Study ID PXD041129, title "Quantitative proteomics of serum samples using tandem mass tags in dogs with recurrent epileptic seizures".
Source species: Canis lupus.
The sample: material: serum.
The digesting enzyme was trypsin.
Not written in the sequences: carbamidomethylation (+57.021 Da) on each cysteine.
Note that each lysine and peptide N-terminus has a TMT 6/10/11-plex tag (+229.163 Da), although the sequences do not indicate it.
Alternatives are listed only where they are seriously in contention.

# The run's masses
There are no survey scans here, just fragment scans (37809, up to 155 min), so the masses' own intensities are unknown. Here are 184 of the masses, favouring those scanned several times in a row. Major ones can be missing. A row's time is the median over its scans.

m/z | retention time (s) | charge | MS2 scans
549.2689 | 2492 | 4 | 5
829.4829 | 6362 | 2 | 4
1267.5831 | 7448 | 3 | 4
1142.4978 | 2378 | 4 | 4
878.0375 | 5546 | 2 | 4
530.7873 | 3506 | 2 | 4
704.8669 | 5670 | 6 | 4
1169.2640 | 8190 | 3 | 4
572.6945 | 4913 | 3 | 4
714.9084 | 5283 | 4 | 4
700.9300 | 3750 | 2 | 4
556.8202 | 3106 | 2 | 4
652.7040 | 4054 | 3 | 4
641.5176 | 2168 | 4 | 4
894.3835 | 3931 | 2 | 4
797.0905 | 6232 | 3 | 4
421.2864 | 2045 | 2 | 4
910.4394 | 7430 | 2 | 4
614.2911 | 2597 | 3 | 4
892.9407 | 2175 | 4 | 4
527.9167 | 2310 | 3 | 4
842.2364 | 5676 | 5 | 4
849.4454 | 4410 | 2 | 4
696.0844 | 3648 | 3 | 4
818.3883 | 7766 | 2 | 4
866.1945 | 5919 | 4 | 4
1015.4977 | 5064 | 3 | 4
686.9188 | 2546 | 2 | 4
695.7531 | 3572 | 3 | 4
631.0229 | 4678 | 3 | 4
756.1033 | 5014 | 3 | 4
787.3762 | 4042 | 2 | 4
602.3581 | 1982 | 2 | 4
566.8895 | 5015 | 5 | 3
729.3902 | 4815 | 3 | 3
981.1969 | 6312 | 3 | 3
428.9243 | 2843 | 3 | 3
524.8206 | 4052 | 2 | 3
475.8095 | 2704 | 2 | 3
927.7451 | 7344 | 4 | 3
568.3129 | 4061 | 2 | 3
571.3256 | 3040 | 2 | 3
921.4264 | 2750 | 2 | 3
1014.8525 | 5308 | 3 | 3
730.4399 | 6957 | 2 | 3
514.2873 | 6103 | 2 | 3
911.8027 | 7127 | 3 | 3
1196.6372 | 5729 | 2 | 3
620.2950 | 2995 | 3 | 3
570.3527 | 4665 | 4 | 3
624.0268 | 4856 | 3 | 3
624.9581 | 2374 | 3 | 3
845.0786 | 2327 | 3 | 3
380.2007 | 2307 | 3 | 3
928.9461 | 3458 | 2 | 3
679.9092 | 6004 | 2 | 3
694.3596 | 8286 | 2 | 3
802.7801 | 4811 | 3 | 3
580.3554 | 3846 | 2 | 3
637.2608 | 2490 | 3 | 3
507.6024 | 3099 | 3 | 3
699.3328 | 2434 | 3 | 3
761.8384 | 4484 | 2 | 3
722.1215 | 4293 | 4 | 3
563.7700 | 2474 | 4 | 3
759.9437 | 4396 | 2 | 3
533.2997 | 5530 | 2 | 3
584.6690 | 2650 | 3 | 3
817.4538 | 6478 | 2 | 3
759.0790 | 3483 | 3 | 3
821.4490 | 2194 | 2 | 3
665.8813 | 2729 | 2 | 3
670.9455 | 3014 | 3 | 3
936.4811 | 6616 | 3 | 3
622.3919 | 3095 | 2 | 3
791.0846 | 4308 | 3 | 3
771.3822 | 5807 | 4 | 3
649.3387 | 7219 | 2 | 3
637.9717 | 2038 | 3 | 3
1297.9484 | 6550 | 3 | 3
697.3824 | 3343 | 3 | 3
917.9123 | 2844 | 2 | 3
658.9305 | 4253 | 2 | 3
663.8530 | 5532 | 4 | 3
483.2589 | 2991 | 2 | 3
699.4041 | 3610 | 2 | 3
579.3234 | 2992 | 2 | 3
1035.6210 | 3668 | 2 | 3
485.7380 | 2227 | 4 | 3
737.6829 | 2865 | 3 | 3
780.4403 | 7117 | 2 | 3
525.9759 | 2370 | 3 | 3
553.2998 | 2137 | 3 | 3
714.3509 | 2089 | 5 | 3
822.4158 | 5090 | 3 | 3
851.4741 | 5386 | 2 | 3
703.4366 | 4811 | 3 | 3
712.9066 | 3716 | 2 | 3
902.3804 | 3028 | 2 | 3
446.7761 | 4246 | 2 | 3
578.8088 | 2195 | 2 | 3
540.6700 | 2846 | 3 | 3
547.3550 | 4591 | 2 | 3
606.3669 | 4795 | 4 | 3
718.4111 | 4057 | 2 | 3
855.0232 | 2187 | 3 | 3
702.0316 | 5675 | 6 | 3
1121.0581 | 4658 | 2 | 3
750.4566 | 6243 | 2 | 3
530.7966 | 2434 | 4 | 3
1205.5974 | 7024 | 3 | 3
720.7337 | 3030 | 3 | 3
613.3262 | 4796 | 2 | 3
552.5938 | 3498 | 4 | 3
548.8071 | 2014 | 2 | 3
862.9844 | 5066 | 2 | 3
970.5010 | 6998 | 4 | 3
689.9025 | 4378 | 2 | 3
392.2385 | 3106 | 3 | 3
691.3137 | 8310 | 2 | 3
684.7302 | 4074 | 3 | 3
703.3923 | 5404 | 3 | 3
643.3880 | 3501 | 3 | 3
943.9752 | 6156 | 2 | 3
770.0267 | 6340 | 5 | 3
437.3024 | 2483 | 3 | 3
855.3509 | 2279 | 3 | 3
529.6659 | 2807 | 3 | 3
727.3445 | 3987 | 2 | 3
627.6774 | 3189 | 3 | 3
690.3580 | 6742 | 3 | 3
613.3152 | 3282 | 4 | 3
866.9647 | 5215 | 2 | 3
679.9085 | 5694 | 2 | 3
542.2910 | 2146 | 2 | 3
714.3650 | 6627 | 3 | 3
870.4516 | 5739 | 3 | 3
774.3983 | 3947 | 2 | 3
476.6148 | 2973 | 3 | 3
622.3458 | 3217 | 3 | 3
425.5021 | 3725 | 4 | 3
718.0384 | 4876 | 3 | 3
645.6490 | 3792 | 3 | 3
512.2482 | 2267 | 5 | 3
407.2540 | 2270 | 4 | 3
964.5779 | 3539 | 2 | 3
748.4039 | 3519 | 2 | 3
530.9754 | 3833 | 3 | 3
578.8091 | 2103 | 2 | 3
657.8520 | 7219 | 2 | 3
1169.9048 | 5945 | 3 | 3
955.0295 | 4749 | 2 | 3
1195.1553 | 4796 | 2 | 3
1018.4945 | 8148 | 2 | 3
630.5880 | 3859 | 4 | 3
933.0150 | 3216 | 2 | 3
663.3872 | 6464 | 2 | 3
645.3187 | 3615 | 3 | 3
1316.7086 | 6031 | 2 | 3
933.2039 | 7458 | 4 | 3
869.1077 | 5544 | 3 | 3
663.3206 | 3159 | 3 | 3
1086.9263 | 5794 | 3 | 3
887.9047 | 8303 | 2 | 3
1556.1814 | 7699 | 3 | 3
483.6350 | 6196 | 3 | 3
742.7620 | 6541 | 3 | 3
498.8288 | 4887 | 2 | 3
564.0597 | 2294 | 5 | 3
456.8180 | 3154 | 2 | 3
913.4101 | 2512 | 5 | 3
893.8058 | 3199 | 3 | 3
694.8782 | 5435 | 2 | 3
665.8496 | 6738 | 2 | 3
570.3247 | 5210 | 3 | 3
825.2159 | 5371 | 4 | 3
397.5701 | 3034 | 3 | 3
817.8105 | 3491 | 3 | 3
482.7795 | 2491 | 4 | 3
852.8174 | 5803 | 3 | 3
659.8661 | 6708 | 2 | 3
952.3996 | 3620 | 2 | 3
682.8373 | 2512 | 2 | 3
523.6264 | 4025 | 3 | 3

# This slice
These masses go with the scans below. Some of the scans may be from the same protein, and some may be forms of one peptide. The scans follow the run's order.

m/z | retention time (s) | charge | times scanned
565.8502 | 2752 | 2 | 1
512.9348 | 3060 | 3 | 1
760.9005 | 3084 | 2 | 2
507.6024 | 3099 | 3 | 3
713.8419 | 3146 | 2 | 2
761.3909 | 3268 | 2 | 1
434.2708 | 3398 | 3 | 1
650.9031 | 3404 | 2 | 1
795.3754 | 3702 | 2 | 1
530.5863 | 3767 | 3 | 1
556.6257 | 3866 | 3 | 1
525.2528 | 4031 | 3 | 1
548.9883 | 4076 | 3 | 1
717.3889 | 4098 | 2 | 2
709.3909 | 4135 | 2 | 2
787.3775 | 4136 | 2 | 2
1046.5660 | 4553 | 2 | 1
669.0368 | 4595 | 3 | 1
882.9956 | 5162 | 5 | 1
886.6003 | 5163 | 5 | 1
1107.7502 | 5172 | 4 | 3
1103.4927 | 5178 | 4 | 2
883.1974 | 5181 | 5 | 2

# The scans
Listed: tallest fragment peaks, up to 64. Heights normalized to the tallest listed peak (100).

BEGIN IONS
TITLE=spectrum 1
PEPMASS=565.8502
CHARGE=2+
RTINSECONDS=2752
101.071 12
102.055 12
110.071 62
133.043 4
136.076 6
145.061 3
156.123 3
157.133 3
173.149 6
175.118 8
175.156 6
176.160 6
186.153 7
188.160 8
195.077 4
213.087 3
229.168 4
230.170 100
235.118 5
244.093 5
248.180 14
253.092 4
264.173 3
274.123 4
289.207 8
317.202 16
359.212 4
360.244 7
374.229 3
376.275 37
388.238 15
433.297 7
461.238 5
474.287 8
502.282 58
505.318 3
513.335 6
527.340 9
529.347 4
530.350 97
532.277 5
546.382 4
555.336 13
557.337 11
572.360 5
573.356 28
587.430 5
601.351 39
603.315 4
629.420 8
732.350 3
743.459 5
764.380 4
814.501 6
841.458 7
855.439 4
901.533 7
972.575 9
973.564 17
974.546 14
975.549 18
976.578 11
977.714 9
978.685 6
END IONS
Identified fragments: 376.28: y1 +K, 433.30: y2 +G, 530.35: y3 +P, 629.42: y4 +V, 743.46: y5 +N, 814.50: y6 +A, 317.20: b1 +S, 388.24: b2 +A, 502.28: b3 +N, 601.35: b4 +V, 289.21: a1, 360.24: a2, 474.29: a3, 573.36: a4, 557.34: precursor-NH3++, 230.17: tag ion
Proposed peptide: SANVPGK - 99%
Source protein: Serotransferrin (INHCA, A0A8C0TKF4)

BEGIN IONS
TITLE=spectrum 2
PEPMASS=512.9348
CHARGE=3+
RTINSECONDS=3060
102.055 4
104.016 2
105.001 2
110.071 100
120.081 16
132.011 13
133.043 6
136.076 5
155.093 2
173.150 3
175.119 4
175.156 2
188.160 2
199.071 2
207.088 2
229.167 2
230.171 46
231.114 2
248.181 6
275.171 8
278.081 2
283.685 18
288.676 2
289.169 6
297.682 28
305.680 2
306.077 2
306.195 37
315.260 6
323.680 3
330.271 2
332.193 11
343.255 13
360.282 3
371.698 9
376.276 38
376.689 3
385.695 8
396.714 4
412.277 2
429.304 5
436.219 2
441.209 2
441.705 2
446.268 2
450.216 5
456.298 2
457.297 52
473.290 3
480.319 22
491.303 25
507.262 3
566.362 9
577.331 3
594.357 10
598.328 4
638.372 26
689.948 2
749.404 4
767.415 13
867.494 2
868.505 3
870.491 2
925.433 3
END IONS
Identified fragments: 376.28: y1 +K, 491.30: y2 +D, 638.37: y3 +F, 767.42: y4 +E, 343.26: b1 +I, 457.30: b2 +N, 305.68: b3++ +H[Oxidation], 385.70: b4++ +C, 450.22: b5++ +E, 473.29: y2-H2O, 749.40: y4-H2O, 376.69: b4-H2O++, 441.21: b5-H2O++, 441.71: b5-NH3++, 315.26: a1, 429.30: a2, 507.26: precursor-NH3+++, 102.06: imm. E, 110.07: imm. H, 120.08: imm. F, 133.04: imm. C(cam), 230.17: tag ion
Proposed peptide: INH[Oxidation]CEFDK - 90%
Source protein: Serotransferrin (INHCA, A0A8C0TKF4)

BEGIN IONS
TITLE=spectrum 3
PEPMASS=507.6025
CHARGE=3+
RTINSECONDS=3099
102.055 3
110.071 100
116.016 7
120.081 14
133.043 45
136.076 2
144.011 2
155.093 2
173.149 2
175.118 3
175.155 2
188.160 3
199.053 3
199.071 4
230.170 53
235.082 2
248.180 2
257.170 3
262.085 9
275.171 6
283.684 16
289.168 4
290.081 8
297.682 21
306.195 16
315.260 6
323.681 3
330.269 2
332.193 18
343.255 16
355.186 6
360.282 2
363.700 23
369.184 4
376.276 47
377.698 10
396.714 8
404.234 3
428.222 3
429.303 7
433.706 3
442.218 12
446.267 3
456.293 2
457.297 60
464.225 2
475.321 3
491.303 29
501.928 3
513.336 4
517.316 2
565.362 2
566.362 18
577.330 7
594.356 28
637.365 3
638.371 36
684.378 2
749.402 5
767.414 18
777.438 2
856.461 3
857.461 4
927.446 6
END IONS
Compared with scan 2, this peptide measures about 16.00 Da lighter. The peaks in common include that scan's b1, b2, y1, y2, y3 and y4. Shifted by that mass, divided by the ion's charge: that scan's b3++ to 297.68, b4++ to 377.70, b5++ to 442.22.
Identified fragments: 376.28: y1 +K, 491.30: y2 +D, 638.37: y3 +F, 767.41: y4 +E, 927.45: y5 +C, 464.23: y5++, 343.26: b1 +I, 457.30: b2 +N, 594.36: b3 +H, 297.68: b3++, 377.70: b4++ +C, 442.22: b5++ +E, 749.40: y4-H2O, 577.33: b3-NH3, 289.17: b3-NH3++, 369.18: b4-NH3++, 433.71: b5-NH3++, 315.26: a1, 429.30: a2, 566.36: a3, 501.93: precursor-NH3+++, 262.09: internal CE-CO, 290.08: internal CE, 102.06: imm. E, 110.07: imm. H, 120.08: imm. F, 133.04: imm. C(cam), 230.17: tag ion
Proposed peptide: INHCEFDK - 99%
Source protein: Serotransferrin (INHCA, A0A8C0TKF4)

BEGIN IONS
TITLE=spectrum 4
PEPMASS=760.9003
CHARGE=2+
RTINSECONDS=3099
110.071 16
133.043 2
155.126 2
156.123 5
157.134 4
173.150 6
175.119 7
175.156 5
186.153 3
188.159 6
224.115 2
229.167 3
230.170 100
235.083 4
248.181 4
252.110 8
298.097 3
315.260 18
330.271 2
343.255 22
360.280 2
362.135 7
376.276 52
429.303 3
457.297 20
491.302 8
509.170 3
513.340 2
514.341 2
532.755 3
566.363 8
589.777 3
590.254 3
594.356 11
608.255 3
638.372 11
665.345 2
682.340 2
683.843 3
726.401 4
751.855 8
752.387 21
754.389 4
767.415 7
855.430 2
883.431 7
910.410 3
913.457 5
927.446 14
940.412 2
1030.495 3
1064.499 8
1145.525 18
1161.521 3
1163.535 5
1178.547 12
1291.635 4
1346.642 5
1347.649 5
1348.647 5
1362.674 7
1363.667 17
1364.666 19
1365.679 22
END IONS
Same neutral mass as scan 3, at another charge and at about the same time. Recurring here: scan 3's b1, b2, b3, y1, y2, y3, y4 and y5.
Identified fragments: 376.28: y1 +K, 491.30: y2 +D, 638.37: y3 +F, 767.42: y4 +E, 927.45: y5 +C, 1064.50: y6 +H, 532.76: y6++, 1178.55: y7 +N, 589.78: y7++, 343.26: b1 +I, 457.30: b2 +N, 594.36: b3 +H, 754.39: b4 +C, 883.43: b5 +E, 1030.50: b6 +F, 1145.53: b7 +D, 1161.52: y7-NH3, 315.26: a1, 429.30: a2, 566.36: a3, 855.43: a5, 752.39: precursor-NH3++, 224.12: internal NH-CO, 252.11: internal NH, 298.10: internal HC, 110.07: imm. H, 133.04: imm. C(cam), 230.17: tag ion
Proposed peptide: INHCEFDK - 99%
Source protein: Serotransferrin (INHCA, A0A8C0TKF4)

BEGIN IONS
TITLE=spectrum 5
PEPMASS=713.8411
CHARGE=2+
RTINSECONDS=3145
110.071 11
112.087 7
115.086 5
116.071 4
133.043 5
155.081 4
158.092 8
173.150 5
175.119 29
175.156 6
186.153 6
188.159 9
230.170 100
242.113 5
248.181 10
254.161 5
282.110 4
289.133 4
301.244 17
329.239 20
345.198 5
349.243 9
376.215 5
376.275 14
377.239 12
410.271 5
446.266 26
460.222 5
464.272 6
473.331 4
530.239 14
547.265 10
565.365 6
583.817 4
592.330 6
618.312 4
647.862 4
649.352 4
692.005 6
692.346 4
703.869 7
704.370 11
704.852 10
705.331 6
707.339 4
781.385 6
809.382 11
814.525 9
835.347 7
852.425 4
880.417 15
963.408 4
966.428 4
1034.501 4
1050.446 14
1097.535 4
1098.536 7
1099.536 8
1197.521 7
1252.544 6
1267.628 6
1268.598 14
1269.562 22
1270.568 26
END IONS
Identified fragments: 175.12: y1 +R, 547.27: y5, 835.35: y8 +GCA, 963.41: y9 +Q, 1050.45: y10 +S, 377.24: b1 +F, 464.27: b2 +S, 592.33: b3 +Q, 649.35: b4 +G, 809.38: b5 +C, 880.42: b6 +A, 1034.50: b8 +PG, 158.09: y1-NH3, 289.13: y2-NH3, 530.24: y5-NH3, 349.24: a1, 781.39: a5, 852.43: a6, 705.33: precursor-NH3++, 242.11: internal PGS, 112.09: imm. R-NH3, 133.04: imm. C(cam), 230.17: tag ion
Proposed peptide: FSQGCAPGSMR - 99%
Source protein: Serotransferrin (INHCA, A0A8C0TKF4)

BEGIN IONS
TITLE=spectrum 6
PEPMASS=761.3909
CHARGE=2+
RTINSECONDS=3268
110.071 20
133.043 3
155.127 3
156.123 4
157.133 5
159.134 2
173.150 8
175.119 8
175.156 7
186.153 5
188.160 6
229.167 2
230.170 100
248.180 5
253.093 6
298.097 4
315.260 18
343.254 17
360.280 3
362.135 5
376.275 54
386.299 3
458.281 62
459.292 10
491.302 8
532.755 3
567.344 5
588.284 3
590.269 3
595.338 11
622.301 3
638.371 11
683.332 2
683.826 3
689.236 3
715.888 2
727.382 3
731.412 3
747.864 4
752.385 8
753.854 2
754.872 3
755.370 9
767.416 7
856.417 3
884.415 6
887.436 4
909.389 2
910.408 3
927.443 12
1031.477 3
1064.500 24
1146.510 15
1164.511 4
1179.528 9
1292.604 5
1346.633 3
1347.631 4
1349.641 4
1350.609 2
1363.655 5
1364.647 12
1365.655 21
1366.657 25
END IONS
Compared with scan 4, the neutral mass is about 0.98 Da heavier. Recurring here: scan 4's b1, y1, y2, y3, y4, y5, y6 and y6++. Shifted by that mass: that scan's b2 to 458.28, b3 to 595.34, b4 to 755.37, b5 to 884.42, b6 to 1031.48.
Identified fragments: 376.28: y1 +K, 491.30: y2 +D, 638.37: y3 +F, 767.42: y4 +E, 927.44: y5 +C, 1064.50: y6 +H, 532.76: y6++, 1179.53: y7 +N[Deamidated], 590.27: y7++, 343.25: b1 +I, 458.28: b2 +N[Deamidated], 595.34: b3 +H, 755.37: b4 +C, 884.42: b5 +E, 1031.48: b6 +F, 1146.51: b7 +D, 315.26: a1, 567.34: a3, 856.42: a5, 752.39: precursor-H2O++, 253.09: internal N[Deamidated]H, 298.10: internal HC, 110.07: imm. H, 133.04: imm. C(cam), 230.17: tag ion
Proposed peptide: IN[Deamidated]HCEFDK - 99%
Source protein: Serotransferrin (INHCA, A0A8C0TKF4)

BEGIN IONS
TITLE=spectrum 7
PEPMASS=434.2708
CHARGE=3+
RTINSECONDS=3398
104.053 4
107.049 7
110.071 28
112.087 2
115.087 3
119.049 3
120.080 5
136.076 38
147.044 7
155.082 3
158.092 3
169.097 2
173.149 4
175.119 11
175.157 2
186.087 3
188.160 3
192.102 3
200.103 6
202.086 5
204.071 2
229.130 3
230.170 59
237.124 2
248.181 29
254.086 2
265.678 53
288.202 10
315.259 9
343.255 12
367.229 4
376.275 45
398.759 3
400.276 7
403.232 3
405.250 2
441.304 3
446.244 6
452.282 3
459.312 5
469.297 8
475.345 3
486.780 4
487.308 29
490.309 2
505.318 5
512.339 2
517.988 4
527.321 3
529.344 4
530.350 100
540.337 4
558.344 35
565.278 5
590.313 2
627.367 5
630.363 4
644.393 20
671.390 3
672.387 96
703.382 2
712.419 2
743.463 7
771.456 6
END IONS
Relative to scan 1, this peptide measures about 170.10 Da heavier. The peaks in common include that scan's y1, y3 and y5. Shifted by that mass: that scan's b1 to 487.31 (b3 here), b2 to 558.34 (b4 here), b3 to 672.39 (b5 here), b4 to 771.46 (b6 here).
Identified fragments: 376.28: y1 +K, 530.35: y3 +PG, 265.68: y3++, 743.46: y5 +NV, 343.26: b1 +I, 400.28: b2 +G, 487.31: b3 +S, 558.34: b4 +A, 672.39: b5 +N, 771.46: b6 +V, 512.34: y3-H2O, 469.30: b3-H2O, 540.34: b4-H2O, 315.26: a1, 459.31: a3, 644.39: a5, 155.08: internal PG, 158.09: internal AN-CO, 186.09: internal AN, 230.17: tag ion
Proposed peptide: IGSANVPGK - 99%
Source protein: Serotransferrin (INHCA, A0A8C0TKF4)

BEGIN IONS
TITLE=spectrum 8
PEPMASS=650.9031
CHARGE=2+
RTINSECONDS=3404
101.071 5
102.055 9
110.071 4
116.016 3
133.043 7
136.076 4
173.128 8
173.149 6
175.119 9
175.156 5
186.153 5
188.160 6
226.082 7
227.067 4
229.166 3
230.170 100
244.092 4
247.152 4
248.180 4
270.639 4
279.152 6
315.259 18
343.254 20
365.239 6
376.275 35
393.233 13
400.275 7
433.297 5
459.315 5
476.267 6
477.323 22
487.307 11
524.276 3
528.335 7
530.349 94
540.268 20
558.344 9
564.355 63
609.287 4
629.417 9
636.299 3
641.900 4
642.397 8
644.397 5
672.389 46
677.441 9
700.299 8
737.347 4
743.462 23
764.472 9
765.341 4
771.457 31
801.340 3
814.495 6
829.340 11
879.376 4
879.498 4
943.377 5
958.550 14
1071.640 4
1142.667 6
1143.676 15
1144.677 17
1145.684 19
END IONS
The same neutral mass as scan 7, in a different charge state and at about the same time. The peaks in common include scan 7's b2, b3, b4, b5, b6, y1, y3 and y5.
Identified fragments: 376.28: y1 +K, 433.30: y2 +G, 530.35: y3 +P, 629.42: y4 +V, 743.46: y5 +N, 814.50: y6 +A, 958.55: y8 +GS, 343.25: b1 +I, 400.28: b2 +G, 487.31: b3 +S, 558.34: b4 +A, 672.39: b5 +N, 771.46: b6 +V, 315.26: a1, 459.32: a3, 644.40: a5, 641.90: precursor-H2O++, 230.17: tag ion
Proposed peptide: IGSANVPGK - 99%
Source protein: Serotransferrin (INHCA, A0A8C0TKF4)

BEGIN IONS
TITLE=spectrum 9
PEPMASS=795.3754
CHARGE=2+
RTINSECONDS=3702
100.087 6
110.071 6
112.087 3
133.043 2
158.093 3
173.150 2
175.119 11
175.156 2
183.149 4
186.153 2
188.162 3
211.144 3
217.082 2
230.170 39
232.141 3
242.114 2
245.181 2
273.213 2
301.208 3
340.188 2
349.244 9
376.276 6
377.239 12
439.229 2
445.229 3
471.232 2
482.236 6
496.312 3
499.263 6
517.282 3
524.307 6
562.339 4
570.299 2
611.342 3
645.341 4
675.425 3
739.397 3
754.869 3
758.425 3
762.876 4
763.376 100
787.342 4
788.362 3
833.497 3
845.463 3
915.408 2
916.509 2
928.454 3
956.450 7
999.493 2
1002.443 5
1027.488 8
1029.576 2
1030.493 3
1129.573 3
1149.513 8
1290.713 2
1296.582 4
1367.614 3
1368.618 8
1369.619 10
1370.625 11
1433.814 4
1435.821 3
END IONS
Identified fragments: 175.12: y1 +R, 377.24: b1 +F, 524.31: b2 +F, 611.34: b3 +S, 739.40: b4 +Q, 956.45: b6 +GC, 1027.49: b7 +A, 158.09: y1-NH3, 499.26: y5-CH4SO, 570.30: y6-CH4SO, 915.41: y9-CH4SO, 1002.44: y10-CH4SO, 1149.51: y11-CH4SO, 349.24: a1, 496.31: a2, 928.45: a6, 999.49: a7, 763.38: precursor-CH4SO++, 112.09: imm. R-NH3, 133.04: imm. C(cam), 230.17: tag ion
Proposed peptide: FFSQGCAPGSM[Oxidation]R - 90% or FFSQGCAP[Oxidation]GSMR - 5%
Positional isomers that this scan does not fully resolve.
Source protein: Serotransferrin (INHCA, A0A8C0TKF4)
Probable second peptide in the scan: ASEQLSALGEK [z=2] - 376.28: y1, 517.28: b3, 562.34: y3, 645.34: b4, 675.43: y4, 758.43: b5, 833.50: y6, 845.46: b6, 1029.58: b8, 1290.71: y10

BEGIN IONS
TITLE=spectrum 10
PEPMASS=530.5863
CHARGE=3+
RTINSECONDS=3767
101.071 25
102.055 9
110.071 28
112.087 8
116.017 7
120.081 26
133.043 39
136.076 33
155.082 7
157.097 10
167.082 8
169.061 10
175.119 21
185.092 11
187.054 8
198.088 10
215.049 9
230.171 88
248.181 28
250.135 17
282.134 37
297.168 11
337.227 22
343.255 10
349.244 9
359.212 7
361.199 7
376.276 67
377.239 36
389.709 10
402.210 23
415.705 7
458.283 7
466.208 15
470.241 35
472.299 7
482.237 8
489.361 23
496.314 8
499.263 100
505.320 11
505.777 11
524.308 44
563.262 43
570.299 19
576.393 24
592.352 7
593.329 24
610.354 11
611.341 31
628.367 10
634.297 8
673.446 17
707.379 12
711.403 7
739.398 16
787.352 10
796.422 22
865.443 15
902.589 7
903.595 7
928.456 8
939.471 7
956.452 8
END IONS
The same neutral mass as scan 9, in a different charge state. Recurring here: that scan's b1, b2, b3, b4, b6 and y1.
Identified fragments: 175.12: y1 +R, 466.21: y4 +GSM[Oxidation], 563.26: y5 +P, 282.13: y5++, 634.30: y6 +A, 377.24: b1 +F, 524.31: b2 +F, 611.34: b3 +S, 739.40: b4 +Q, 796.42: b5 +G, 956.45: b6 +C, 402.21: y4-CH4SO, 499.26: y5-CH4SO, 250.14: y5-CH4SO++, 570.30: y6-CH4SO, 787.35: y8-CH4SO, 593.33: b3-H2O, 349.24: a1, 496.31: a2, 711.40: a4, 928.46: a6, 101.07: imm. Q, 112.09: imm. R-NH3, 120.08: imm. F, 133.04: imm. C(cam), 230.17: tag ion
Proposed peptide: FFSQGCAPGSM[Oxidation]R - 99%
Source protein: Serotransferrin (INHCA, A0A8C0TKF4)

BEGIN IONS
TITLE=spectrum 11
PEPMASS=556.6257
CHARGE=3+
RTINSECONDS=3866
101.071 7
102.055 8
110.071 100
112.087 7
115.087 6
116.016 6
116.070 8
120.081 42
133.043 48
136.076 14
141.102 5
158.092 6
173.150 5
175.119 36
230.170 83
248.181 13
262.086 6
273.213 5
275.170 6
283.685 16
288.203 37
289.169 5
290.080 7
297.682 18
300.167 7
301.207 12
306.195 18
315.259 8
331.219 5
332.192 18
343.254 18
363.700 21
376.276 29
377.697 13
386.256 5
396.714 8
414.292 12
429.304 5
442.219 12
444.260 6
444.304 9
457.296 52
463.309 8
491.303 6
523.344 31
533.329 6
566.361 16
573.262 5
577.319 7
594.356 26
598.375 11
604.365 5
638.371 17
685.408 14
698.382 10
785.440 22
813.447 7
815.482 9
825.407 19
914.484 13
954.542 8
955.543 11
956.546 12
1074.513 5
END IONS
Relative to scan 4, the neutral mass is about 147.07 Da heavier. The peaks in common include that scan's b1, b2 and b3. Shifted by that mass: scan 4's y1 to 523.34 (y2 here), y2 to 638.37 (y3 here), y3 to 785.44 (y4 here), y4 to 914.48 (y5 here), y5 to 1074.51 (y6 here).
Identified fragments: 523.34: y2 +KF, 638.37: y3 +D, 785.44: y4 +F, 914.48: y5 +E, 1074.51: y6 +C, 343.25: b1 +I, 457.30: b2 +N, 594.36: b3 +H, 297.68: b3++, 377.70: b4++ +C, 442.22: b5++ +E, 573.26: b7++ +FD, 289.17: b3-NH3++, 315.26: a1, 429.30: a2, 566.36: a3, 262.09: internal CE-CO, 290.08: internal CE, 102.06: imm. E, 110.07: imm. H, 120.08: imm. F, 133.04: imm. C(cam), 230.17: tag ion
Proposed peptide: INHCEFDKF - 99%
Source protein: Serotransferrin (INHCA, A0A8C0TKF4)

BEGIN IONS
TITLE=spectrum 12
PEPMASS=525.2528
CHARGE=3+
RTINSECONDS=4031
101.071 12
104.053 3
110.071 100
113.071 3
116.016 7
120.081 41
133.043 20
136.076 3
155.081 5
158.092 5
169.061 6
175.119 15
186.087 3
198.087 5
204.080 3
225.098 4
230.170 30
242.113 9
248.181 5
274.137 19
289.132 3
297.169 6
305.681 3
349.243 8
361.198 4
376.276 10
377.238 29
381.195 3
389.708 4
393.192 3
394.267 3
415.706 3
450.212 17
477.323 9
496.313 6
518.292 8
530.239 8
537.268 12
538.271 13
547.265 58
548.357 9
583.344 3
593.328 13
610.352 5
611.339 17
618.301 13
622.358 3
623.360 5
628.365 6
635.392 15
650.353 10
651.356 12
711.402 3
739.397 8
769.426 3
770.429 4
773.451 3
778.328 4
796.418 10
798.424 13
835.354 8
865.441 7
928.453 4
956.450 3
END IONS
Against scan 9, this peptide measures about 16.00 Da lighter. Shared peaks include scan 9's b1, b3, b4, b6 and y1.
Identified fragments: 175.12: y1 +R, 393.19: y3 +SM, 450.21: y4 +G, 547.27: y5 +P, 274.14: y5++, 618.30: y6 +A, 778.33: y7 +C, 835.35: y8 +G, 377.24: b1 +F, 611.34: b3 +FS, 739.40: b4 +Q, 796.42: b5 +G, 956.45: b6 +C, 158.09: y1-NH3, 289.13: y2-NH3, 530.24: y5-NH3, 593.33: b3-H2O, 349.24: a1, 496.31: a2, 583.34: a3, 711.40: a4, 928.45: a6, 155.08: internal PG, 186.09: internal QG, 242.11: internal PGS, 101.07: imm. Q, 104.05: imm. M, 120.08: imm. F, 133.04: imm. C(cam), 230.17: tag ion
Proposed peptide: FFSQGCAPGSMR - 99%
Source protein: Serotransferrin (INHCA, A0A8C0TKF4)

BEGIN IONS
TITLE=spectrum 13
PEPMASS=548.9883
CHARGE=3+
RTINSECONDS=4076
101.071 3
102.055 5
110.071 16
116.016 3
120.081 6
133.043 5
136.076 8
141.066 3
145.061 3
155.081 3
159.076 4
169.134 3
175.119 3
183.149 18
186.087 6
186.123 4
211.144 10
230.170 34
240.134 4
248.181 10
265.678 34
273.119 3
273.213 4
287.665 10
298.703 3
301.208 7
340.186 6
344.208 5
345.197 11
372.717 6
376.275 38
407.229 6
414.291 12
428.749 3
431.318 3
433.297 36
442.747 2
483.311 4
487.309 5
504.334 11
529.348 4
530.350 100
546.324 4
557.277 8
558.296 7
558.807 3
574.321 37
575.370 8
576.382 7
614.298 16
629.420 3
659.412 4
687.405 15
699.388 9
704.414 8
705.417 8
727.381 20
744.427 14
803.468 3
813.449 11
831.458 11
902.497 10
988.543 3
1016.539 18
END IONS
Against scan 8, this peptide measures about 344.15 Da heavier. Recurring here: scan 8's y1, y2, y3 and y4. Shifted by that mass: scan 8's b1 to 687.41 (b4 here), b2 to 744.43 (b5 here), b3 to 831.46 (b6 here), b4 to 902.50 (b7 here), b5 to 1016.54 (b8 here).
Identified fragments: 376.28: y1 +K, 433.30: y2 +G, 530.35: y3 +P, 265.68: y3++, 629.42: y4 +V, 301.21: b1 +A, 414.29: b2 +L, 574.32: b3 +C, 687.41: b4 +I, 744.43: b5 +G, 831.46: b6 +S, 902.50: b7 +A, 1016.54: b8 +N, 813.45: b6-H2O, 273.21: a1, 546.32: a3, 659.41: a4, 803.47: a6, 988.54: a8, 141.07: internal SA-H2O, 145.06: internal GS, 155.08: internal PG, 159.08: internal SA, 186.09: internal AN, 273.12: internal SAN, 133.04: imm. C(cam), 230.17: tag ion
Proposed peptide: ALCIGSANVPGK - 99%
Source protein: Serotransferrin (INHCA, A0A8C0TKF4)

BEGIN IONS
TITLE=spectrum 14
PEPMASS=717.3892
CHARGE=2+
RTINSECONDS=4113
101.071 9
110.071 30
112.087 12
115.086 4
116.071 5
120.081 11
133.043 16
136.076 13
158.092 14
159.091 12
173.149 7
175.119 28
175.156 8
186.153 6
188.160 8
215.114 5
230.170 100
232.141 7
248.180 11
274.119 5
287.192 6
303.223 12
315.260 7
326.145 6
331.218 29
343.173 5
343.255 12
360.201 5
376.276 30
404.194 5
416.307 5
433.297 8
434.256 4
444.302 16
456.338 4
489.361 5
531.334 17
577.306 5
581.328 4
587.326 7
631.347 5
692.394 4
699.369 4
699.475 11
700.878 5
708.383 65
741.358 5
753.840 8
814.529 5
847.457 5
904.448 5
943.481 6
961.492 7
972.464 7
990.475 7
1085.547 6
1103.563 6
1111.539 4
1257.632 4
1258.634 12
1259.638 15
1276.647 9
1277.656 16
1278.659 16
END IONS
Identified fragments: 175.12: y1 +R, 232.14: y2 +G, 360.20: y3 +Q, 587.33: y5 +NL, 990.48: y8 +SW[Oxidation]N, 1103.56: y9 +I, 331.22: b1 +T, 444.30: b2 +I, 531.33: b3 +S, 847.46: b5 +W[Oxidation]N, 961.49: b6 +N, 158.09: y1-NH3, 215.11: y2-NH3, 343.17: y3-NH3, 972.46: y8-H2O, 1085.55: y9-H2O, 943.48: b6-H2O, 303.22: a1, 416.31: a2, 708.38: precursor-H2O++, 101.07: imm. Q, 112.09: imm. R-NH3, 159.09: imm. W, 230.17: tag ion
Proposed peptide: TISW[Oxidation]NNLQGR - 75%
Source protein: Serotransferrin (INHCA, A0A8C0TKF4), if the peptide is right

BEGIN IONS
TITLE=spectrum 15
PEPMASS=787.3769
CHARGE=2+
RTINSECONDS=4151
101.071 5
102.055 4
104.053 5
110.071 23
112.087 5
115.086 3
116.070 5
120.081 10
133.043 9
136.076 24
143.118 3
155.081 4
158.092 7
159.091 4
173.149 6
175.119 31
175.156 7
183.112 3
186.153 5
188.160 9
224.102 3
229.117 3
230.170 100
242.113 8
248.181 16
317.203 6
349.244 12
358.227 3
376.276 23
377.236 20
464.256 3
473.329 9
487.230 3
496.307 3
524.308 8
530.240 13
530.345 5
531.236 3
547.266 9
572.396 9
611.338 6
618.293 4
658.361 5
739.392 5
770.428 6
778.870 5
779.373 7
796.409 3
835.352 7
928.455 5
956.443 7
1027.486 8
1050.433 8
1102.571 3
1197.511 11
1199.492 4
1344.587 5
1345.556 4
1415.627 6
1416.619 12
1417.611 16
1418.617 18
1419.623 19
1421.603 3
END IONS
Same neutral mass as scan 12, in a different charge state, but 2 min later. Recurring here: scan 12's b3, b4, b5, b6, y1, y5, y6 and y8.
Identified fragments: 175.12: y1 +R, 547.27: y5, 618.29: y6 +A, 835.35: y8 +GC, 1050.43: y10 +SQ, 1197.51: y11 +F, 377.24: b1 +F, 524.31: b2 +F, 611.34: b3 +S, 739.39: b4 +Q, 796.41: b5 +G, 956.44: b6 +C, 1027.49: b7 +A, 158.09: y1-NH3, 530.24: y5-NH3, 349.24: a1, 496.31: a2, 928.46: a6, 778.87: precursor-NH3++, 224.10: internal PGS-H2O, 242.11: internal PGS, 101.07: imm. Q, 104.05: imm. M, 112.09: imm. R-NH3, 120.08: imm. F, 133.04: imm. C(cam), 230.17: tag ion, 779.37: precursor-NH3++ isotope
Proposed peptide: FFSQGCAPGSMR - 99%
Source protein: Serotransferrin (INHCA, A0A8C0TKF4)

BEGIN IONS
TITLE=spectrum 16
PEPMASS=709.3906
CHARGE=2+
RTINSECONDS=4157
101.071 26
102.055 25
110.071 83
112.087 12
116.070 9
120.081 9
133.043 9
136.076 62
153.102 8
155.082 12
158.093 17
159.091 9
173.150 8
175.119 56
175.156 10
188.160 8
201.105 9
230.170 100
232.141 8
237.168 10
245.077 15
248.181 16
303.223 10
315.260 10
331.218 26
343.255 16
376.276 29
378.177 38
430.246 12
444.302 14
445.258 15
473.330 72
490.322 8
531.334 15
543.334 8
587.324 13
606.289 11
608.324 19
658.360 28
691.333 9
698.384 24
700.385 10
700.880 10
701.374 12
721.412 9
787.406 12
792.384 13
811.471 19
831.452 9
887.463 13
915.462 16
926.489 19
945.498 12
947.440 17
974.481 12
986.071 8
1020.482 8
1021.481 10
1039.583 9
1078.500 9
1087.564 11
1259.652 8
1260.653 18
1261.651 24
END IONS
Identified fragments: 175.12: y1 +R, 232.14: y2 +G, 587.32: y5 +NLQ, 701.37: y6 +N, 974.48: y8 +SW, 1087.56: y9 +I, 331.22: b1 +T, 444.30: b2 +I, 531.33: b3 +S, 831.45: b5 +WN, 945.50: b6 +N, 158.09: y1-NH3, 303.22: a1, 700.39: precursor-H2O++, 700.88: precursor-NH3++, 101.07: imm. Q, 112.09: imm. R-NH3, 159.09: imm. W, 230.17: tag ion
Proposed peptide: TISWNNLQGR - 99%
Source protein: Serotransferrin (INHCA, A0A8C0TKF4)

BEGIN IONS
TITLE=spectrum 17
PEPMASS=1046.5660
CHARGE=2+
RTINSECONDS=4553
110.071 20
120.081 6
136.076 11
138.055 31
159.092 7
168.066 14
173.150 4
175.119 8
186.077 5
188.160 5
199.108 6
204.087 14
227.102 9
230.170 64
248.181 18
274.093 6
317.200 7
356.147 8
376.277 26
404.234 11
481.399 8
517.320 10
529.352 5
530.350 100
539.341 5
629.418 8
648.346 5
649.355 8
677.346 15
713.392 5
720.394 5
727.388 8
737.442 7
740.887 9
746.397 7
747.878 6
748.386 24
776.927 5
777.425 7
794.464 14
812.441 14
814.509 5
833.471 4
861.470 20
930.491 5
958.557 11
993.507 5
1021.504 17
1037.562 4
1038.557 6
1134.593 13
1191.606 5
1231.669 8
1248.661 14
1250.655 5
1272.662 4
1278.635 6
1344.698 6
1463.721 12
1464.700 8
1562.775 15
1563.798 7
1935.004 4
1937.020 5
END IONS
Against scan 13, this peptide measures about 447.17 Da heavier. Recurring here: scan 13's y1, y3 and y4. Moved by the same mass: scan 13's b1 to 748.39 (b5 here), b2 to 861.47 (b6 here), b3 to 1021.50 (b7 here), b4 to 1134.59 (b8 here), b5 to 1191.61 (b9 here).
Identified fragments: 376.28: y1 +K, 530.35: y3 +PG, 629.42: y4 +V, 814.51: y6 +AN, 958.56: y8 +GS, 1231.67: y10 +CI, 317.20: b1 +S, 404.23: b2 +S, 517.32: b3 +L, 677.35: b4 +C, 748.39: b5 +A, 861.47: b6 +L, 1021.50: b7 +C, 1134.59: b8 +I, 1191.61: b9 +G, 1278.64: b10 +S, 1463.72: b12 +AN, 1562.78: b13 +V, 649.36: a4, 720.39: a5, 833.47: a6, 993.51: a7, 1037.56: precursor-H2O++, 230.17: tag ion
Proposed peptide: SSLCALCIGSANVPGK - 99%
Source protein: Serotransferrin (INHCA, A0A8C0TKF4)

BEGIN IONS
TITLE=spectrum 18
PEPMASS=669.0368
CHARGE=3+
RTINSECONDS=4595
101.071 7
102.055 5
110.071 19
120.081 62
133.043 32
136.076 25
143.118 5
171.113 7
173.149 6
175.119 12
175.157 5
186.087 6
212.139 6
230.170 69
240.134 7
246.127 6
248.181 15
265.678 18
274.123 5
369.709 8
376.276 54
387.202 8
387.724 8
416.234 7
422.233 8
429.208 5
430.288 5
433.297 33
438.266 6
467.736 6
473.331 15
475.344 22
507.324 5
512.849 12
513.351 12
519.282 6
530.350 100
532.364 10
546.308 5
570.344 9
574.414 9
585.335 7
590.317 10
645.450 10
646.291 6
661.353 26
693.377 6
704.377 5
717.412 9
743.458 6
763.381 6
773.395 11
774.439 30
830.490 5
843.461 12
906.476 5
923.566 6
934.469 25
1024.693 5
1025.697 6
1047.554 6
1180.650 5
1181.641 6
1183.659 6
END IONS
Against scan 17, the neutral mass is about 87.03 Da lighter. Recurring here: scan 17's y1 and y3. Moved by the same mass: that scan's b3 to 430.29 (b2 here), b4 to 590.32 (b3 here), b5 to 661.35 (b4 here), b6 to 774.44 (b5 here), b7 to 934.47 (b6 here).
Identified fragments: 376.28: y1 +K, 433.30: y2 +G, 530.35: y3 +P, 265.68: y3++, 743.46: y5 +NV, 430.29: b2 +SL, 590.32: b3 +C, 661.35: b4 +A, 774.44: b5 +L, 934.47: b6 +C, 1047.55: b7 +I, 906.48: a6, 133.04: imm. C(cam), 230.17: tag ion
Proposed peptide: SLCALCIGSANVPGK - 99%
Source protein: Serotransferrin (INHCA, A0A8C0TKF4)

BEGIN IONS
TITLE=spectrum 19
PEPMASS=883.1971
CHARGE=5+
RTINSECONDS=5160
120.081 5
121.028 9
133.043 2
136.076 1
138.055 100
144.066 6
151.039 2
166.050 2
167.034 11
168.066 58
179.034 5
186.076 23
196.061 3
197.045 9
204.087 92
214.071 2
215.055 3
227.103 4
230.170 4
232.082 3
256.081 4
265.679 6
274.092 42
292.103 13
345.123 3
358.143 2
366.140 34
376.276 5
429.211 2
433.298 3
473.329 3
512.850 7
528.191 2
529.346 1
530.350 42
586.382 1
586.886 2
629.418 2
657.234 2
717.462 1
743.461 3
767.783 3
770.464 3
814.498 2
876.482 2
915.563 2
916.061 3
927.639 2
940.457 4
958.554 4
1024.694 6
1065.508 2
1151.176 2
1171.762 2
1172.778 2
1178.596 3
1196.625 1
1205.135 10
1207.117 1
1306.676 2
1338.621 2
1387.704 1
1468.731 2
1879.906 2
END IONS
Identified fragments: 376.28: y1 +K, 433.30: y2 +G, 530.35: y3 +P, 265.68: y3++, 629.42: y4 +V, 743.46: y5 +N, 814.50: y6 +A, 958.55: y8 +GS, 138.06: HexNAc fragment, 144.07: HexNAc fragment, 168.07: HexNAc-2H2O, 186.08: HexNAc-H2O, 204.09: HexNAc, 274.09: NeuAc-H2O, 292.10: NeuAc, 366.14: HexHexNAc, 528.19: Hex2HexNAc, 657.23: HexHexNAcNeuAc, 1205.14: Y1++, 1306.68: Y2++, 1387.70: Y3++, 1468.73: Y4++, 133.04: imm. C(cam), 230.17: tag ion
Proposed peptide: N[Glycan:HexNAc4Hex5NeuAc2]SSLCALCIGSANVPGK isolated at M+1 - 90%
Source protein: Serotransferrin (INHCA, A0A8C0TKF4)

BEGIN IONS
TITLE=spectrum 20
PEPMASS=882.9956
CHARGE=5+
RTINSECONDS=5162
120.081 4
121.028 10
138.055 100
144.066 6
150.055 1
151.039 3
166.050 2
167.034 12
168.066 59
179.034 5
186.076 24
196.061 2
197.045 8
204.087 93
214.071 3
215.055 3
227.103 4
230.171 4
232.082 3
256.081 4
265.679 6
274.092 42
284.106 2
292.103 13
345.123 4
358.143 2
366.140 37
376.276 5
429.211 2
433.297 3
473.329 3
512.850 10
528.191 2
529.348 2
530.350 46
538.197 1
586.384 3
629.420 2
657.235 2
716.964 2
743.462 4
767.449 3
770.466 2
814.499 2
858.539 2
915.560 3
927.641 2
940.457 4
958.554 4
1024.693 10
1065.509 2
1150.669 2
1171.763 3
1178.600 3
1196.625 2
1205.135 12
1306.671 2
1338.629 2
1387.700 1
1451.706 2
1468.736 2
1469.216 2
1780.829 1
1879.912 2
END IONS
Identified fragments: 376.28: y1 +K, 433.30: y2 +G, 530.35: y3 +P, 265.68: y3++, 629.42: y4 +V, 743.46: y5 +N, 814.50: y6 +A, 958.55: y8 +GS, 138.06: HexNAc fragment, 144.07: HexNAc fragment, 168.07: HexNAc-2H2O, 186.08: HexNAc-H2O, 204.09: HexNAc, 274.09: NeuAc-H2O, 292.10: NeuAc, 366.14: HexHexNAc, 528.19: Hex2HexNAc, 657.24: HexHexNAcNeuAc, 1205.14: Y1++, 1306.67: Y2++, 1387.70: Y3++, 1468.74: Y4++, 230.17: tag ion
Proposed peptide: N[Glycan:HexNAc4Hex5NeuAc2]SSLCALCIGSANVPGK - 90%
Source protein: Serotransferrin (INHCA, A0A8C0TKF4)

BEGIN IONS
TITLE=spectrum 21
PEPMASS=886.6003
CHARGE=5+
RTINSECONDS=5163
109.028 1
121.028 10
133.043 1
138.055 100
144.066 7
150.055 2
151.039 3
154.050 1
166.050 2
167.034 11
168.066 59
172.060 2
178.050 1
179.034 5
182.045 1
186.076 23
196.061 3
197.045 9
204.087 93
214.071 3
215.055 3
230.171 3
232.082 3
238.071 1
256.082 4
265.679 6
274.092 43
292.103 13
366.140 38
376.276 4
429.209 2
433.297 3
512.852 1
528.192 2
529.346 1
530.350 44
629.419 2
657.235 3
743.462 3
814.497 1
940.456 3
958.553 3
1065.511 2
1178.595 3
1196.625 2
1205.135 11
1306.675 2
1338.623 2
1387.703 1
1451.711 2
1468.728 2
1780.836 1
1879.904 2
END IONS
Identified fragments: 376.28: y1 +K, 433.30: y2 +G, 530.35: y3 +P, 265.68: y3++, 629.42: y4 +V, 743.46: y5 +N, 814.50: y6 +A, 958.55: y8 +GS, 138.06: HexNAc fragment, 144.07: HexNAc fragment, 168.07: HexNAc-2H2O, 186.08: HexNAc-H2O, 204.09: HexNAc, 366.14: HexHexNAc, 528.19: Hex2HexNAc, 1205.14: Y1++, 1306.68: Y2++, 1387.70: Y3++, 1468.73: Y4++, 133.04: imm. C(cam), 230.17: tag ion
Proposed peptide: NSSLCALCIGSANVPGK plus an N-glycan near 2223 Da; its composition is open - 90%
Source protein: Serotransferrin (INHCA, A0A8C0TKF4)

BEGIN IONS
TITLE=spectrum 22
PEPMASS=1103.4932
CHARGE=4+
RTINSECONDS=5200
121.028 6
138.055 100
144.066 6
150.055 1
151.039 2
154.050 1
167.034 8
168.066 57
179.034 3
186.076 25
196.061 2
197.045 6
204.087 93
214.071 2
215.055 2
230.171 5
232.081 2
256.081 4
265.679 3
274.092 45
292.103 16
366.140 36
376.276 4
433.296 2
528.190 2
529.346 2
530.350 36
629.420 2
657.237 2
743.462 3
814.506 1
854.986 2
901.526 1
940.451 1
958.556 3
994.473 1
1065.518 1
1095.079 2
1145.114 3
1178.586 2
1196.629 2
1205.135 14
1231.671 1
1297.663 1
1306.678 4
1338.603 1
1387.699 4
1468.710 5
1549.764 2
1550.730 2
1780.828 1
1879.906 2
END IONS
Identified fragments: 376.28: y1 +K, 433.30: y2 +G, 530.35: y3 +P, 265.68: y3++, 629.42: y4 +V, 743.46: y5 +N, 814.51: y6 +A, 901.53: y7 +S, 958.56: y8 +G, 1231.67: y10 +CI, 138.06: HexNAc fragment, 144.07: HexNAc fragment, 168.07: HexNAc-2H2O, 186.08: HexNAc-H2O, 204.09: HexNAc, 274.09: NeuAc-H2O, 292.10: NeuAc, 366.14: HexHexNAc, 528.19: Hex2HexNAc, 657.24: HexHexNAcNeuAc, 1205.14: Y1++, 1306.68: Y2++, 1387.70: Y3++, 1468.71: Y4++, 1549.76: Y5++, 230.17: tag ion
Proposed peptide: N[Glycan:HexNAc4Hex5NeuAc2]SSLCALCIGSANVPGK - 90%
Source protein: Serotransferrin (INHCA, A0A8C0TKF4)

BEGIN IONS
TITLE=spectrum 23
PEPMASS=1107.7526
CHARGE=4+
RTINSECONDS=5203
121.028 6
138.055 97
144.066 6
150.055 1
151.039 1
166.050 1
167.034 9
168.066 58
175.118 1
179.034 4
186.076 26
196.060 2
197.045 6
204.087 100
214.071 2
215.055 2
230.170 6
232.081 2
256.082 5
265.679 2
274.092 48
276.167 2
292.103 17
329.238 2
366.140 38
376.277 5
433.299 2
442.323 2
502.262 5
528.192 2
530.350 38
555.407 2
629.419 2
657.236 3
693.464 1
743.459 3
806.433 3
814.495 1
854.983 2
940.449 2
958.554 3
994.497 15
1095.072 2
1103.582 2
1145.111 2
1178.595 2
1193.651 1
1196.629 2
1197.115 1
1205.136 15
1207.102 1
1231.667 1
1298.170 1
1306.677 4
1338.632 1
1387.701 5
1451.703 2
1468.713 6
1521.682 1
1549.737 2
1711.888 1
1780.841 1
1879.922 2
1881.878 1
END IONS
Identified fragments: 376.28: y1 +K, 433.30: y2 +G, 530.35: y3 +P, 265.68: y3++, 629.42: y4 +V, 743.46: y5 +N, 814.50: y6 +A, 958.55: y8 +GS, 1231.67: y10 +CI, 138.06: HexNAc fragment, 144.07: HexNAc fragment, 168.07: HexNAc-2H2O, 186.08: HexNAc-H2O, 204.09: HexNAc, 274.09: NeuAc-H2O, 292.10: NeuAc, 366.14: HexHexNAc, 528.19: Hex2HexNAc, 657.24: HexHexNAcNeuAc, 1103.58: Y0++, 1205.14: Y1++, 1306.68: Y2++, 1387.70: Y3++, 1468.71: Y4++, 1549.74: Y5++, 230.17: tag ion
Proposed peptide: NSSLCALCIGSANVPGK carrying about 2222 Da of N-glycan of unsettled composition - 90%
Source protein: Serotransferrin (INHCA, A0A8C0TKF4)

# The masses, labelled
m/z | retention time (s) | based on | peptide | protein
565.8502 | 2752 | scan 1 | SANVPGK | INHCA
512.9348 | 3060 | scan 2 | INH[Oxidation]CEFDK | INHCA
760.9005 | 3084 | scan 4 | INHCEFDK | INHCA
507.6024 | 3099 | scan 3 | INHCEFDK | INHCA
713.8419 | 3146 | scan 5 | FSQGCAPGSMR | INHCA
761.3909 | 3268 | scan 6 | IN[Deamidated]HCEFDK | INHCA
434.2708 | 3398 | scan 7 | IGSANVPGK | INHCA
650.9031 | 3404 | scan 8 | IGSANVPGK | INHCA
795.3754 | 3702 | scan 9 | FFSQGCAPGSM[Oxidation]R (site uncertain) | INHCA
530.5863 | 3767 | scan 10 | FFSQGCAPGSM[Oxidation]R | INHCA
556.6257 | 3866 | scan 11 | INHCEFDKF | INHCA
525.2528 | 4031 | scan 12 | FFSQGCAPGSMR | INHCA
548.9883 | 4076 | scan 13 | ALCIGSANVPGK | INHCA
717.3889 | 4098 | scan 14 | TISW[Oxidation]NNLQGR (uncertain) | INHCA, if the peptide is right
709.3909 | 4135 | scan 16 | TISWNNLQGR | INHCA
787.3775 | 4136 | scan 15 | FFSQGCAPGSMR | INHCA
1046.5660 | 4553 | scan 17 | SSLCALCIGSANVPGK | INHCA
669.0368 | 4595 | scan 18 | SLCALCIGSANVPGK | INHCA
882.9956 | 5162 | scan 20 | N[Glycan:HexNAc4Hex5NeuAc2]SSLCALCIGSANVPGK | INHCA
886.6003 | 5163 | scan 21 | NSSLCALCIGSANVPGK carrying about 2223 Da of N-glycan of unsettled composition | INHCA
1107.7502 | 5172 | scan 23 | NSSLCALCIGSANVPGK, glycosylated (about 2222 Da of glycan, composition uncertain) | INHCA
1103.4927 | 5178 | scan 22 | N[Glycan:HexNAc4Hex5NeuAc2]SSLCALCIGSANVPGK | INHCA
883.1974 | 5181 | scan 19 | N[Glycan:HexNAc4Hex5NeuAc2]SSLCALCIGSANVPGK isolated at M+1 | INHCA

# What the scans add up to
- Scans 1, 2, 3, 4, 5, 6, 7, 8, 9, 10, 11, 12, 13, 15, 16, 17, 18, 19, 20, 21, 22 and 23: 11 peptides of Serotransferrin (INHCA, A0A8C0TKF4). These scans cover residues 512-521 and 545-581 of its 756 residues. Scan 14 may belong here too.